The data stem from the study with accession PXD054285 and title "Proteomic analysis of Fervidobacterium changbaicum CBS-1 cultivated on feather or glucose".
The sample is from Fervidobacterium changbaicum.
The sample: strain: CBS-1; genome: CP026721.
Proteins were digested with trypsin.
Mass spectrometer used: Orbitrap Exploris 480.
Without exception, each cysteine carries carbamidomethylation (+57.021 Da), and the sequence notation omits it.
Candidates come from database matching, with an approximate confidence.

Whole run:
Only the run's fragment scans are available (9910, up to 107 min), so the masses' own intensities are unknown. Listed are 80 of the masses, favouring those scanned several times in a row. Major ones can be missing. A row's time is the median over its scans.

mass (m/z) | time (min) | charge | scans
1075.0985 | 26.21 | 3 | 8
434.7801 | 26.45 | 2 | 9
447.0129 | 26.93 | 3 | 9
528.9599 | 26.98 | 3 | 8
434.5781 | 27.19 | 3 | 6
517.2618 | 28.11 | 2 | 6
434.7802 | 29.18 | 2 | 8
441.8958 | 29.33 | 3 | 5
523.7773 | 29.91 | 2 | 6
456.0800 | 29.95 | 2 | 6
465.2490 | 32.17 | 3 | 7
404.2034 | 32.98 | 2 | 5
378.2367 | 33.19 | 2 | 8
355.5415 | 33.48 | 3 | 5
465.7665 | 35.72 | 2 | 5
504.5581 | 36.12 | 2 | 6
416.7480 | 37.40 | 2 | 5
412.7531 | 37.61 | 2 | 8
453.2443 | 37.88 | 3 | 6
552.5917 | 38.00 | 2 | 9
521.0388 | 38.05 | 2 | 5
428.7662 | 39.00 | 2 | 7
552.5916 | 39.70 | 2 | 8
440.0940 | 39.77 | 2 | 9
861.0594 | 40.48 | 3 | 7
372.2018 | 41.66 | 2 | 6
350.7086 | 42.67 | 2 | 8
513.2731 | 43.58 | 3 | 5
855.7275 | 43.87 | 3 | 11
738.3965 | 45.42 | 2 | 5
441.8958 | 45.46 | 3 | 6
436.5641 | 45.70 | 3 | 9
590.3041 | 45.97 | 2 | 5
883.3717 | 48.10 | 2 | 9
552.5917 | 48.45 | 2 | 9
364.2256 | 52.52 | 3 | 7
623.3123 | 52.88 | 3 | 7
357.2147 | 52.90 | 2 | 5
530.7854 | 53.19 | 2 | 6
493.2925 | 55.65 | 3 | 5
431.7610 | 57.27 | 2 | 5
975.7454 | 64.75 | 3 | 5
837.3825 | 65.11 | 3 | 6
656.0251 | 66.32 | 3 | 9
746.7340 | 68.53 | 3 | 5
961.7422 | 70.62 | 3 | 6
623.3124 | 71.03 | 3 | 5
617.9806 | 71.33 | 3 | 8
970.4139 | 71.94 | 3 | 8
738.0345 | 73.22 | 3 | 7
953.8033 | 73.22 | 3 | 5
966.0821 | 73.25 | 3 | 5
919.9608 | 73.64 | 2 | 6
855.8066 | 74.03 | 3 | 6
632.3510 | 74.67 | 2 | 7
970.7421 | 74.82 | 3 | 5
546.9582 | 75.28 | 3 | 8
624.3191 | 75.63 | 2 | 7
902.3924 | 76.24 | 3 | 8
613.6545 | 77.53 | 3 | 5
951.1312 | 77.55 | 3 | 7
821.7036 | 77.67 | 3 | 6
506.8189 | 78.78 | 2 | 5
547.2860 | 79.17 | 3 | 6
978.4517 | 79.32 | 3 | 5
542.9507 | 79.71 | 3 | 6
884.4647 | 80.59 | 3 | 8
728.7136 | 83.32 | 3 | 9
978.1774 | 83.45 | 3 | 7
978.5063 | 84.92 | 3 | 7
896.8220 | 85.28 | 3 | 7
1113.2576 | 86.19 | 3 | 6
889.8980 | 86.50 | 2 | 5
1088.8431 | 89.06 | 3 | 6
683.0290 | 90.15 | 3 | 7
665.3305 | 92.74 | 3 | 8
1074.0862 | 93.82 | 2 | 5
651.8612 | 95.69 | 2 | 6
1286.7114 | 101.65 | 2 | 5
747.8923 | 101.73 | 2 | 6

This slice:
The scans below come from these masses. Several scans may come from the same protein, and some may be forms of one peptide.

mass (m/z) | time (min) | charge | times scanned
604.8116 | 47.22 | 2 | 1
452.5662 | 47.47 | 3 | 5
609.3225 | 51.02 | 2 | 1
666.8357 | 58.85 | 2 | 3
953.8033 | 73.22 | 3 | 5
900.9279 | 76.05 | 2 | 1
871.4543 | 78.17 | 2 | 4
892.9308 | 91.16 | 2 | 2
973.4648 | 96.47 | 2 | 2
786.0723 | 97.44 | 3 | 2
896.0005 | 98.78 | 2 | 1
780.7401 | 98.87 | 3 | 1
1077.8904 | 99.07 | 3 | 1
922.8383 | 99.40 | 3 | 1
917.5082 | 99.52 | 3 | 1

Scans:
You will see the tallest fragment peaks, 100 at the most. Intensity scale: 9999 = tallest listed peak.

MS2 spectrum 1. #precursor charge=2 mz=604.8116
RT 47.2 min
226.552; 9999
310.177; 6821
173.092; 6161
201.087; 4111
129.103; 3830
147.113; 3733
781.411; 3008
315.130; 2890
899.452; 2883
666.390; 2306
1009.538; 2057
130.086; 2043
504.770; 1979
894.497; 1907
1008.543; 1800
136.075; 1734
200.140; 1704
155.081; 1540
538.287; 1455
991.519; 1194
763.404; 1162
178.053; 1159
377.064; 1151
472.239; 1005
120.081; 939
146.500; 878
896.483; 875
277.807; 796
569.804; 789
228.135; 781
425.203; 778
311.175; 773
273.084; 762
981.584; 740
Ranking:
  AENLDKLDYK (very strong)
Peak annotations:
129.103,y1-H2O
130.086,y1-NH3
136.075,imm Y
147.113,y1
173.092,a2
200.140,int NL-CO
201.087,b2
228.135,int NL
310.177,y2
315.130,b3
425.203,y3
472.239,int DKLD
504.770,y8(2+)
538.287,y4
666.390,y5
763.404,y6-H2O
781.411,y6
894.497,y7
899.452,b8
991.519,y8-NH3
1008.543,y8
1009.538,y8 M+1

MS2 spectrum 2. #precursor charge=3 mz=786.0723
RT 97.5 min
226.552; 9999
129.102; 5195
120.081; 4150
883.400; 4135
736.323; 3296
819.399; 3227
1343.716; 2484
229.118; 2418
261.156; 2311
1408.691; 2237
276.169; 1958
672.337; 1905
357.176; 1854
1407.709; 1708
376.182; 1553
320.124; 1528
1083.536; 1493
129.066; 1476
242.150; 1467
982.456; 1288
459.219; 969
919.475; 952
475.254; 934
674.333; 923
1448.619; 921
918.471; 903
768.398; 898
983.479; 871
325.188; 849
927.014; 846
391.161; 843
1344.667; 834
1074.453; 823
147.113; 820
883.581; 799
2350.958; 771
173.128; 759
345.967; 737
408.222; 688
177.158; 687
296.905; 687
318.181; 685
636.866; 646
Ranking:
  GALDFGIFKPNLTVFGGM(ox)VDGGK (very strong)
Peak annotations:
120.081,imm F
129.066,b2
129.102,y1-H2O
147.113,y1
242.150,b3
261.156,y3
318.181,int FGI
320.124,int DFG
325.188,int PNL
357.176,b4
376.182,y4
475.254,y5
672.337,y8-CH4SO
736.323,y8
768.398,y15(2+)
819.399,y9-CH4SO
883.400,y9
918.471,y18-NH3(2+)
982.456,y10
1083.536,y11
1407.709,y14

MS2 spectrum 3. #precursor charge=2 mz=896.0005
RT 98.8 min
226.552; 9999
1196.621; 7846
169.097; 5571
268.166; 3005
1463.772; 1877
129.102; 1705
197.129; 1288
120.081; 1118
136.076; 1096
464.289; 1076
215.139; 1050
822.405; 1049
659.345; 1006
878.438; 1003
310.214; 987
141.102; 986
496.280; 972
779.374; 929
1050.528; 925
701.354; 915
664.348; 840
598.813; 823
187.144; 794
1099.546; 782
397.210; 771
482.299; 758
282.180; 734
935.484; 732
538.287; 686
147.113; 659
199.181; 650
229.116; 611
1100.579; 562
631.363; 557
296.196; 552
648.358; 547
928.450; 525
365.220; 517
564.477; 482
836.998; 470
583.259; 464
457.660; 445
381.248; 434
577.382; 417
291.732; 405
Ranking:
  LTLPAVPGLEVYYLDK (very strong)
Peak annotations:
129.102,y1-H2O
136.076,imm Y
147.113,y1
187.144,a2
197.129,b2-H2O
215.139,b2
268.166,int PAV
282.180,int LPA
310.214,b3-H2O
365.220,int PAVP
381.248,int LPAV
397.210,int PGLE
496.280,int PGLEV
538.287,y4
598.813,y10(2+)
701.354,y5
1196.621,y10
1463.772,y13

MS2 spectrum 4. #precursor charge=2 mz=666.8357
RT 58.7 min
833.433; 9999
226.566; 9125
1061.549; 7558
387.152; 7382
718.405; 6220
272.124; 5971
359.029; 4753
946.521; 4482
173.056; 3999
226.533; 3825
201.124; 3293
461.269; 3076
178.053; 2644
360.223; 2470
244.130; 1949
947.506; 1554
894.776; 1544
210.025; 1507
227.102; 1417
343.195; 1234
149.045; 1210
Ranking:
  DGVDIDGSLTNVK (very strong)
Peak annotations:
173.056,b2
201.124,int SL
244.130,a3
272.124,b3
343.195,y3-NH3
360.223,y3
387.152,b4
461.269,y4
718.405,y7
833.433,y8
946.521,y9
1061.549,y10

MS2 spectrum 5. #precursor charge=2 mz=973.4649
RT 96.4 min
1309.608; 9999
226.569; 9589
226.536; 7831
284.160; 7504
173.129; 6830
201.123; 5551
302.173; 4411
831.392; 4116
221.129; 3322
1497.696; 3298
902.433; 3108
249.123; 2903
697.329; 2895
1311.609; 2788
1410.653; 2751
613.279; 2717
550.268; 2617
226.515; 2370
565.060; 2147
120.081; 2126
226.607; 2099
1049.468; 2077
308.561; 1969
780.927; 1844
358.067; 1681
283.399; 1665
Ranking:
  SITFSTPYFAAFYSTDK (very strong)
Peak annotations:
120.081,imm F
173.129,a2
201.123,b2
221.129,int TF-CO
249.123,int TF
284.160,b3-H2O
302.173,b3
550.268,int PYFAA
613.279,y5
697.329,y12-NH3(2+)
831.392,y7
902.433,y8
1309.608,y11
1410.653,y12
1497.696,y13

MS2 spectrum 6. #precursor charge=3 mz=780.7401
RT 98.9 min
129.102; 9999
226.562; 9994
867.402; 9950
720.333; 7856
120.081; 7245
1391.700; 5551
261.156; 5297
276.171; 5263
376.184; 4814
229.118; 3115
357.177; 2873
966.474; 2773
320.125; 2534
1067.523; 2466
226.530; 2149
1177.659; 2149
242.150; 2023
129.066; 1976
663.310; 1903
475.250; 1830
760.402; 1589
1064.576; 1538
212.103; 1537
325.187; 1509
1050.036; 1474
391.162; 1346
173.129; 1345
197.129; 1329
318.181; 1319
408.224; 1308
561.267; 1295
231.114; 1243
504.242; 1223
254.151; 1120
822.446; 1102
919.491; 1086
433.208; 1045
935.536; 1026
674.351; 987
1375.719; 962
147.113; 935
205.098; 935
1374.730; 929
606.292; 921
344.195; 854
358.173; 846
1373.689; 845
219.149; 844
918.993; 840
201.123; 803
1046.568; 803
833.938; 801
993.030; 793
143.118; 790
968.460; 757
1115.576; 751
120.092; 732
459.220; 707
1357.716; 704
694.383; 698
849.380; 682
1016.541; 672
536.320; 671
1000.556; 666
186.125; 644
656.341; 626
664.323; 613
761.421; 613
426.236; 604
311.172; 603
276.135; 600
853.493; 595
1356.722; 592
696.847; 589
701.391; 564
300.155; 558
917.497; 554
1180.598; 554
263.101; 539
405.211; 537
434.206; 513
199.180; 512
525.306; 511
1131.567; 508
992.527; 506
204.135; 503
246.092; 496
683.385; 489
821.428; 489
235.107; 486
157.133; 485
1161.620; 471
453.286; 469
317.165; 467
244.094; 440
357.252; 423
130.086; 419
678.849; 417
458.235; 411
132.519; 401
Relative to scan 2, the neutral mass is about 16.00 Da lighter. Shared peaks include scan 2's b2, b3, b4, y1, y3, y4 and y5. Moved by the same mass: that scan's y8 to 720.333, y9 to 867.402, y10 to 966.474, y11 to 1067.523, y14 to 1391.700.
Ranking:
  GALDFGIFKPNLTVFGGMVDGGK (very strong)
Peak annotations:
120.081,imm F
129.066,b2
129.102,y1-H2O
130.086,y1-NH3
147.113,y1
173.129,int TV-CO
186.125,y2-H2O
201.123,int TV
204.135,y2
205.098,int FG
212.103,int PN
229.118,int LD
235.107,int DF-CO
242.150,b3
246.092,int GGM
261.156,y3
263.101,int DF
276.171,int FK
300.155,int ALD
318.181,int FGI
320.125,int DFG
325.187,int PNL
357.177,b4
358.173,y4-H2O
376.184,y4
405.211,int TVFG
426.236,int PNLT
433.208,int LDFG
434.206,y9(2+)
453.286,int KPNL
475.250,y5
504.242,b5
525.306,int PNLTV
561.267,b6
606.292,y6
656.341,b7-H2O
663.310,y7
674.351,b7
720.333,y8
760.402,y15(2+)
821.428,b8
833.938,y16(2+)
867.402,y9
918.993,y18(2+)
919.491,y18(2+) M+1
966.474,y10
992.527,y19(2+)
993.030,y19(2+) M+1
1046.568,b10
1050.036,y20(2+)
1067.523,y11
1180.598,y12
1356.722,b13-H2O
1357.716,b13-NH3
1373.689,y14-H2O
1374.730,b13
1391.700,y14
Likely interfering peptide: LTGIIEIQFGTTIR, 2+, precursor 781.45. Ions: y7 822.446, y8 935.536, y9 1064.576, y10 1177.659

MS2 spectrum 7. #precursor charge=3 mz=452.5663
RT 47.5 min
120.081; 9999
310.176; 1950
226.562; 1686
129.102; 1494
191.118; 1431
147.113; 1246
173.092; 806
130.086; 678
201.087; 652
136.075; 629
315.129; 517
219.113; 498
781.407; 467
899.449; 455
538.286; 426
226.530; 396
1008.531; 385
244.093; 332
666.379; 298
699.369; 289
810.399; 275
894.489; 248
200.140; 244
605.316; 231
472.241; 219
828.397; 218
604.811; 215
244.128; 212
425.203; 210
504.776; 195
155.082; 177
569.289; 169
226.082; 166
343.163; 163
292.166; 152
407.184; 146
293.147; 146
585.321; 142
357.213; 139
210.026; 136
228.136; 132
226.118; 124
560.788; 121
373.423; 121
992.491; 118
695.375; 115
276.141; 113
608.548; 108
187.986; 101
Relative to scan 1, the neutral mass is about 147.07 Da heavier. Shared peaks include scan 1's y2, y3, y4, y5, y6, y7, y8 and y8(2+).
Ranking:
  FAENLDKLDYK (very strong)
Peak annotations:
120.081,imm F
129.102,y1-H2O
130.086,y1-NH3
136.075,imm Y
147.113,y1
173.092,int AE-CO
191.118,a2
200.140,int NL-CO
201.087,int AE
219.113,b2
226.082,int EN-H2O
228.136,int NL
244.093,int EN
244.128,int DK
292.166,y2-H2O
293.147,y2-NH3
310.176,y2
315.129,int AEN
343.163,int NLD
357.213,int LDK
425.203,y3
472.241,int DKLD
504.776,y8(2+)
538.286,y4
569.289,y9(2+)
604.811,y10(2+)
605.316,y10(2+) M+1
666.379,y5
781.407,y6
894.489,y7
1008.531,y8

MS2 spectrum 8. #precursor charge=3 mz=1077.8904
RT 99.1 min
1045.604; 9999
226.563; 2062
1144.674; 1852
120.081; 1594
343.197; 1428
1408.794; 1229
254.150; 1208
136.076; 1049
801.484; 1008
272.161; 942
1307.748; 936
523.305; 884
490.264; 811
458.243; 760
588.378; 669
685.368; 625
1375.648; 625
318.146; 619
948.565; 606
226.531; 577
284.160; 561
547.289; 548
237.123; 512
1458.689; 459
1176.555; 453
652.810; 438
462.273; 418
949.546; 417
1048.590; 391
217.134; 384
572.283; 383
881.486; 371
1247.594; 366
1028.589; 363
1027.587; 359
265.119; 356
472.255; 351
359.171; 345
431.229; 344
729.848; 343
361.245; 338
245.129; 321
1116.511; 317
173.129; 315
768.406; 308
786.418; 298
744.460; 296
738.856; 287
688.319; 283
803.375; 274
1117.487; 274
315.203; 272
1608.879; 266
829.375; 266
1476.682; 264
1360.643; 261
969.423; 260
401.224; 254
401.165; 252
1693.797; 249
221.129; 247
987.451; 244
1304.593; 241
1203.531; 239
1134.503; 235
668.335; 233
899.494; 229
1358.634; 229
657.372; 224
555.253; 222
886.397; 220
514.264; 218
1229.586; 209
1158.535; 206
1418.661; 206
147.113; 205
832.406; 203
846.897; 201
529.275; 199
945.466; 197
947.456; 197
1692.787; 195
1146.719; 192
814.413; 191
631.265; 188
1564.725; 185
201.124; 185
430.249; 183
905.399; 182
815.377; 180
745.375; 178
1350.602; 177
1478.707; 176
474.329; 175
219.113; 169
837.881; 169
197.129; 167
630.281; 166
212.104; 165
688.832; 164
Ranking:
  ASLAFGPTSDTQAGATFSITYVPFGGVNLTLK (very strong)
Peak annotations:
120.081,imm F
136.076,imm Y
147.113,y1
173.129,int SL-CO
197.129,int VP
201.124,int SL
217.134,int PF-CO
219.113,int AF
237.123,int TY-CO
245.129,int PF
254.150,b3-H2O
265.119,int TY
272.161,b3
315.203,a4
343.197,b4
359.171,int PFGG
361.245,y3
401.165,int PTSD
458.243,int PFGGV
462.273,a5
472.255,b5-H2O
474.329,y4
490.264,b5
523.305,y10(2+)
529.275,b6-H2O
547.289,b6
572.283,int PFGGVN
588.378,y5
744.460,y7
801.484,y8
814.413,b9-H2O
947.456,b10
948.565,y9
1027.587,y10-H2O
1028.589,y10-NH3
1045.604,y10
1144.674,y11
1158.535,b12-H2O
1176.555,b12
1229.586,b13-H2O
1247.594,b13
1304.593,b14
1307.748,y12
1358.634,b15-NH3
1375.648,b15
1408.794,y13
1458.689,b16-H2O
1476.682,b16
1608.879,y15
1692.787,b18-H2O
1693.797,b18-NH3

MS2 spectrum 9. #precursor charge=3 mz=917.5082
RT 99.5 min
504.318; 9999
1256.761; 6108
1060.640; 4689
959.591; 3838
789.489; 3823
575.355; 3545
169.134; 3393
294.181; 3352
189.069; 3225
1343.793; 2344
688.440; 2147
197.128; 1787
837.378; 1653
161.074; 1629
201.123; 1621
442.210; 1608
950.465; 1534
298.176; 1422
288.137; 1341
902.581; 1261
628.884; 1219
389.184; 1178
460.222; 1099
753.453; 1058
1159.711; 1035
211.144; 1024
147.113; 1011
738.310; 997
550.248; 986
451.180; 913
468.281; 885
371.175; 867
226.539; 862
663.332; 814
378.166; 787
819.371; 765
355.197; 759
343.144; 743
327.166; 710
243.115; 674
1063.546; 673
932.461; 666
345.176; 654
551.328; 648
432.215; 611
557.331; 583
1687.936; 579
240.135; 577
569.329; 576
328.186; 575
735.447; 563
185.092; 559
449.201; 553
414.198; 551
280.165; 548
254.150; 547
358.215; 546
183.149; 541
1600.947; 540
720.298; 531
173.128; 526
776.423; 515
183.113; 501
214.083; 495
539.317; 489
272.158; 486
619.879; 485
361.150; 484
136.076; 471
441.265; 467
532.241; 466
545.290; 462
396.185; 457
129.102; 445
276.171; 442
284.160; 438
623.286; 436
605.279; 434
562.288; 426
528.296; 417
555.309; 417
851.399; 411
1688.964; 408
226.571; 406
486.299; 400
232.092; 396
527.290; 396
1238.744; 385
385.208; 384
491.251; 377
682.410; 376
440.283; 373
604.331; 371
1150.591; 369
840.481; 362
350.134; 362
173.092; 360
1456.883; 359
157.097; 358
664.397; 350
Ranking:
  GMVTAYDVILSGSLSPVTGLTLAPIFK (very strong)
Peak annotations:
129.102,y1-H2O
136.076,imm Y
147.113,y1
157.097,int SP-CO
161.074,a2
169.134,int PV-CO
173.092,int TA
173.128,int VT-CO
183.113,int VT-H2O
183.149,int PI-CO
185.092,int SP
189.069,b2
197.128,int PV
201.123,int VT
211.144,int PI
214.083,int SGS-H2O
232.092,int SGS
254.150,int VTA-H2O
272.158,int VTA
276.171,y2-H2O
280.165,int LSP-H2O
284.160,int SPV
288.137,b3
294.181,y2
298.176,int LSP
328.186,int DVI
345.176,int LSGS
350.134,int AYD
355.197,int PVTG
358.215,int PIF
371.175,b4-H2O
378.166,int YDV
385.208,int SLSP
389.184,b4
442.210,b5-H2O
449.201,int AYDV
451.180,int TAYD
460.222,b5
468.281,int PVTGL
491.251,int YDVI
504.318,y4
569.329,int PVTGLT
575.355,y5
605.279,b6-H2O
619.879,y12-H2O(2+)
623.286,b6
628.884,y12(2+)
688.440,y6
720.298,b7-H2O
738.310,b7
789.489,y7
819.371,b8-H2O
837.378,b8
902.581,y8
932.461,b9-H2O
950.465,b9
959.591,y9
1060.640,y10
1063.546,b10
1150.591,b11
1159.711,y11
1238.744,y12-H2O
1256.761,y12
1343.793,y13
1456.883,y14
1600.947,y16

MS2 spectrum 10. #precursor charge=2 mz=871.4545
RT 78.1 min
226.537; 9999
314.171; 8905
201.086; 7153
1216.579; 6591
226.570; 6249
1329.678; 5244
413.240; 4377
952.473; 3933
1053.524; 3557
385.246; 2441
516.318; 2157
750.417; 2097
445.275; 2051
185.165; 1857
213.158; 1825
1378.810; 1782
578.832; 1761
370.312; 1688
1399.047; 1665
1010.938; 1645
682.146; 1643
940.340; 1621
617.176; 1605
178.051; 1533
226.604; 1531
Ranking:
  AELVIYTSDSFAGGIAK (very strong)
Peak annotations:
185.165,int LV-CO
201.086,b2
213.158,int LV
314.171,b3
385.246,a4
413.240,b4
445.275,y5
516.318,y6
750.417,y8
952.473,y10
1053.524,y11
1216.579,y12
1329.678,y13

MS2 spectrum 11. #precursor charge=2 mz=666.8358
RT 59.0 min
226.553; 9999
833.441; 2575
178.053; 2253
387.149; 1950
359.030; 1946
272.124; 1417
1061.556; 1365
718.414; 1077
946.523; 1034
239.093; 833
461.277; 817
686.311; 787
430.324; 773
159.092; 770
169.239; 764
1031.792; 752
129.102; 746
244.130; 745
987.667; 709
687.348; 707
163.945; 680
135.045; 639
The same precursor as scan 4 and at about the same time. Recurring here: scan 4's b3, b4, y4, y7, y8, y9 and y10.
Ranking:
  DGVDIDGSLTNVK (strong)
Peak annotations:
129.102,y1-H2O
244.130,a3
272.124,b3
387.149,b4
461.277,y4
718.414,y7
833.441,y8
946.523,y9
1061.556,y10

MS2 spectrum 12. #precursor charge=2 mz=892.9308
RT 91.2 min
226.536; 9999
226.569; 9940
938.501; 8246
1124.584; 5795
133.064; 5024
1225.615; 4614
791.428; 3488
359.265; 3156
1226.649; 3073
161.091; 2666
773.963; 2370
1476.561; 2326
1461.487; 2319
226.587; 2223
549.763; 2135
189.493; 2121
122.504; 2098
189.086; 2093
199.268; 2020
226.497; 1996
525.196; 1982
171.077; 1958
Ranking:
  TSEGNATWFSDMVLVK (strong)
Peak annotations:
161.091,a2
171.077,b2-H2O
189.086,b2
359.265,y3
791.428,y7
938.501,y8
1124.584,y9
1225.615,y10

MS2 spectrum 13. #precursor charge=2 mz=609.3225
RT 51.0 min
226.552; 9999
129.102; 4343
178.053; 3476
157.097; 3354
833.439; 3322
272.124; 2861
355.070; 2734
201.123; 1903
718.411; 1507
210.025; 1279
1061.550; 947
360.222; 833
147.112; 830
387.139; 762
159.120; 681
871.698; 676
Compared with scan 4, the neutral mass is about 115.03 Da lighter. The peaks in common include scan 4's y3, y7, y8 and y10. Shifted by that mass: that scan's b3 to 157.097 (b2 here), b4 to 272.124 (b3 here).
Ranking:
  GVDIDGSLTNVK (very strong)
Peak annotations:
129.102,a2
147.112,y1
157.097,b2
201.123,int SL
272.124,b3
360.222,y3
718.411,y7
833.439,y8
1061.550,y10

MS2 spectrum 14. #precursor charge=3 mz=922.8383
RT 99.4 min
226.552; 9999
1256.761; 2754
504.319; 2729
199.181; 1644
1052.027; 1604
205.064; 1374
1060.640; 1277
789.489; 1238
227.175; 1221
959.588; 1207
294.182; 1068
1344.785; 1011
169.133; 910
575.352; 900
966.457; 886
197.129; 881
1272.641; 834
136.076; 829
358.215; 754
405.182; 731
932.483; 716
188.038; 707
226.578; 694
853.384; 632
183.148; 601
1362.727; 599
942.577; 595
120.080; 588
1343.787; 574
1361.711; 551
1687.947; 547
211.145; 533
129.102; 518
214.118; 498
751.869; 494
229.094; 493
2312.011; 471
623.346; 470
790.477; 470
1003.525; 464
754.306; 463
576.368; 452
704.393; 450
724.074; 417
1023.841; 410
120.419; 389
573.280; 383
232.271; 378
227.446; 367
Relative to scan 9, this peptide measures about 15.99 Da heavier. Recurring here: that scan's y2, y4, y5, y7, y9, y10, y12 and y13. Shifted by that mass: that scan's b2 to 205.064, b4 to 405.182, b7 to 754.306, b8 to 853.384, b9 to 966.457.
Ranking:
  GM(ox)VTAYDVILSGSLSPVTGLTLAPIFK (very strong)
Peak annotations:
120.080,imm F
129.102,y1-H2O
136.076,imm Y
205.064,b2
294.182,y2
358.215,int PIF
405.182,b4
504.319,y4
575.352,y5
754.306,b7
789.489,y7
853.384,b8
942.577,y9-NH3
959.588,y9
966.457,b9
1060.640,y10
1256.761,y12
1343.787,y13
1687.947,y17

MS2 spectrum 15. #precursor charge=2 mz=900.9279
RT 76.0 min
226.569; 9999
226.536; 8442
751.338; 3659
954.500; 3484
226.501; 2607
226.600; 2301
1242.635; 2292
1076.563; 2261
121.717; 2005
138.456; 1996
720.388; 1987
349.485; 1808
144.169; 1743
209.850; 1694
Ranking:
  TSEGNATWFSDM(ox)VLVK (weak)
Peak annotations:
720.388,y6
954.500,y8

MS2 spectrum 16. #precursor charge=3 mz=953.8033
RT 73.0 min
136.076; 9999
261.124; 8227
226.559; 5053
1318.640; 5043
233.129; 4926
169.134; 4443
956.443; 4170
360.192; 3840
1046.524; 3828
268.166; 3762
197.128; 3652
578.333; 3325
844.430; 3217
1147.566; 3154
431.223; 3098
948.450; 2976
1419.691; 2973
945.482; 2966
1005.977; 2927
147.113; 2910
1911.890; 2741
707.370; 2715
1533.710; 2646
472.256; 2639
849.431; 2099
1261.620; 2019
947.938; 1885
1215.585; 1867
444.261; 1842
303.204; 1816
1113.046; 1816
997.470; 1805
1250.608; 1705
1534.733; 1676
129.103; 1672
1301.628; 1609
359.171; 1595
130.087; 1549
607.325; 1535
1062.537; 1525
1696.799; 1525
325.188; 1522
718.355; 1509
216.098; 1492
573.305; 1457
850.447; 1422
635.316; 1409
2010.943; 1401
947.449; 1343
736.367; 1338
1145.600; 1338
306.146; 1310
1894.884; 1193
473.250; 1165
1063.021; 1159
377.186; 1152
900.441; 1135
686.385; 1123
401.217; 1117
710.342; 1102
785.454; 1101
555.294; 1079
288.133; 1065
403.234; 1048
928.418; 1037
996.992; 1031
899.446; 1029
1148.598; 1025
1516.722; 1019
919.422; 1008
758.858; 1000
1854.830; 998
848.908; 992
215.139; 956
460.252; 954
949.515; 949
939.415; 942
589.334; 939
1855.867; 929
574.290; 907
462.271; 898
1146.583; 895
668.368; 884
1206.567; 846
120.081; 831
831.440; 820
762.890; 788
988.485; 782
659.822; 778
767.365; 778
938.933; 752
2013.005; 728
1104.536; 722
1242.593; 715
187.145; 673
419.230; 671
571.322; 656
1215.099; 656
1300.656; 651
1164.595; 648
Ranking:
  YPVAGFTIVGGTYNTGNTTTHEFGAGVK (very strong)
Peak annotations:
120.081,imm F
129.103,y1-H2O
130.087,y1-NH3
136.076,imm Y
147.113,y1
169.134,int PV-CO
187.145,int TI-CO
197.128,int PV
215.139,int TI
216.098,int NT
233.129,a2
261.124,b2
268.166,int PVA
288.133,int GFT-H2O
303.204,y3
306.146,int GFT
325.188,int PVAG
360.192,b3
403.234,a4
419.230,int GFTI
431.223,b4
472.256,int PVAGF
473.250,y9(2+)
573.305,int PVAGFT
574.290,y11(2+)
578.333,y6
607.325,a6
635.316,b6
659.822,y13(2+)
707.370,y7
710.342,y14(2+)
718.355,b7-H2O
736.367,b7
758.858,y15-NH3(2+)
767.365,y15(2+)
831.440,b8-H2O
844.430,y8
848.908,y16(2+)
899.446,y27(3+)
919.422,y18-NH3(2+)
945.482,y9
947.449,y19-H2O(2+)
947.938,y19-NH3(2+)
956.443,y19(2+)
996.992,y20-H2O(2+)
997.470,y20-NH3(2+)
1005.977,y20(2+)
1046.524,y10
1062.537,y21(2+)
1104.536,y22-NH3(2+)
1113.046,y22(2+)
1145.600,b12-H2O
1147.566,y11
1206.567,b23-NH3(2+)
1215.099,y24(2+)
1250.608,y25(2+)
1261.620,y12
1301.628,y13-NH3
1318.640,y13
1419.691,y14
1516.722,y15-NH3
1533.710,y15
1696.799,y16
1854.830,y18
1894.884,y19-NH3
1911.890,y19
2010.943,y20

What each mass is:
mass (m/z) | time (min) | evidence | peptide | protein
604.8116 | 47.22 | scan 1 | AENLDKLDYK | Uncharacterized protein (A0AAE5XCQ6)
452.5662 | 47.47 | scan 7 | FAENLDKLDYK | Uncharacterized protein (A0AAE5XCQ6)
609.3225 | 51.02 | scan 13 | GVDIDGSLTNVK | Uncharacterized protein (A0AAE5XCQ6)
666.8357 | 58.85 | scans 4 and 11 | DGVDIDGSLTNVK | Uncharacterized protein (A0AAE5XCQ6)
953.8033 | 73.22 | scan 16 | YPVAGFTIVGGTYNTGNTTTHEFGAGVK | Uncharacterized protein (A0AAE5XCQ6)
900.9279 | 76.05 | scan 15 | TSEGNATWFSDM(ox)VLVK (uncertain) | Uncharacterized protein (A0AAE5XCQ6), if the peptide is right
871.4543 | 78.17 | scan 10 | AELVIYTSDSFAGGIAK | Thiamine ABC transporter substrate-binding protein (A0ABX5QUD6)
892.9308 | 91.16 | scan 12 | TSEGNATWFSDMVLVK | Uncharacterized protein (A0AAE5XCQ6)
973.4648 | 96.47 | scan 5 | SITFSTPYFAAFYSTDK | Uncharacterized protein (A0AAE5XCQ6)
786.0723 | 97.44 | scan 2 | GALDFGIFKPNLTVFGGM(ox)VDGGK | Uncharacterized protein (A0AAE5XCQ6)
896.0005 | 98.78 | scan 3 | LTLPAVPGLEVYYLDK | Uncharacterized protein (A0AAE5XCQ6)
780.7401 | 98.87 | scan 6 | GALDFGIFKPNLTVFGGMVDGGK | Uncharacterized protein (A0AAE5XCQ6)
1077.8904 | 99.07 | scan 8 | ASLAFGPTSDTQAGATFSITYVPFGGVNLTLK | Uncharacterized protein (A0AAE5XCQ6)
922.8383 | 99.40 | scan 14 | GM(ox)VTAYDVILSGSLSPVTGLTLAPIFK | Uncharacterized protein (A0AAE5XCQ6)
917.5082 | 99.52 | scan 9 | GMVTAYDVILSGSLSPVTGLTLAPIFK | Uncharacterized protein (A0AAE5XCQ6)

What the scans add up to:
- Scans 1, 2, 3, 4, 5, 6, 7, 8, 9, 11, 12, 13, 14 and 16: 11 peptides of Uncharacterized protein (CBS1_07155, A0AAE5XCQ6). These scans cover residues 45-106 and 139-259 of its 445 residues. Scan 15 may belong here too.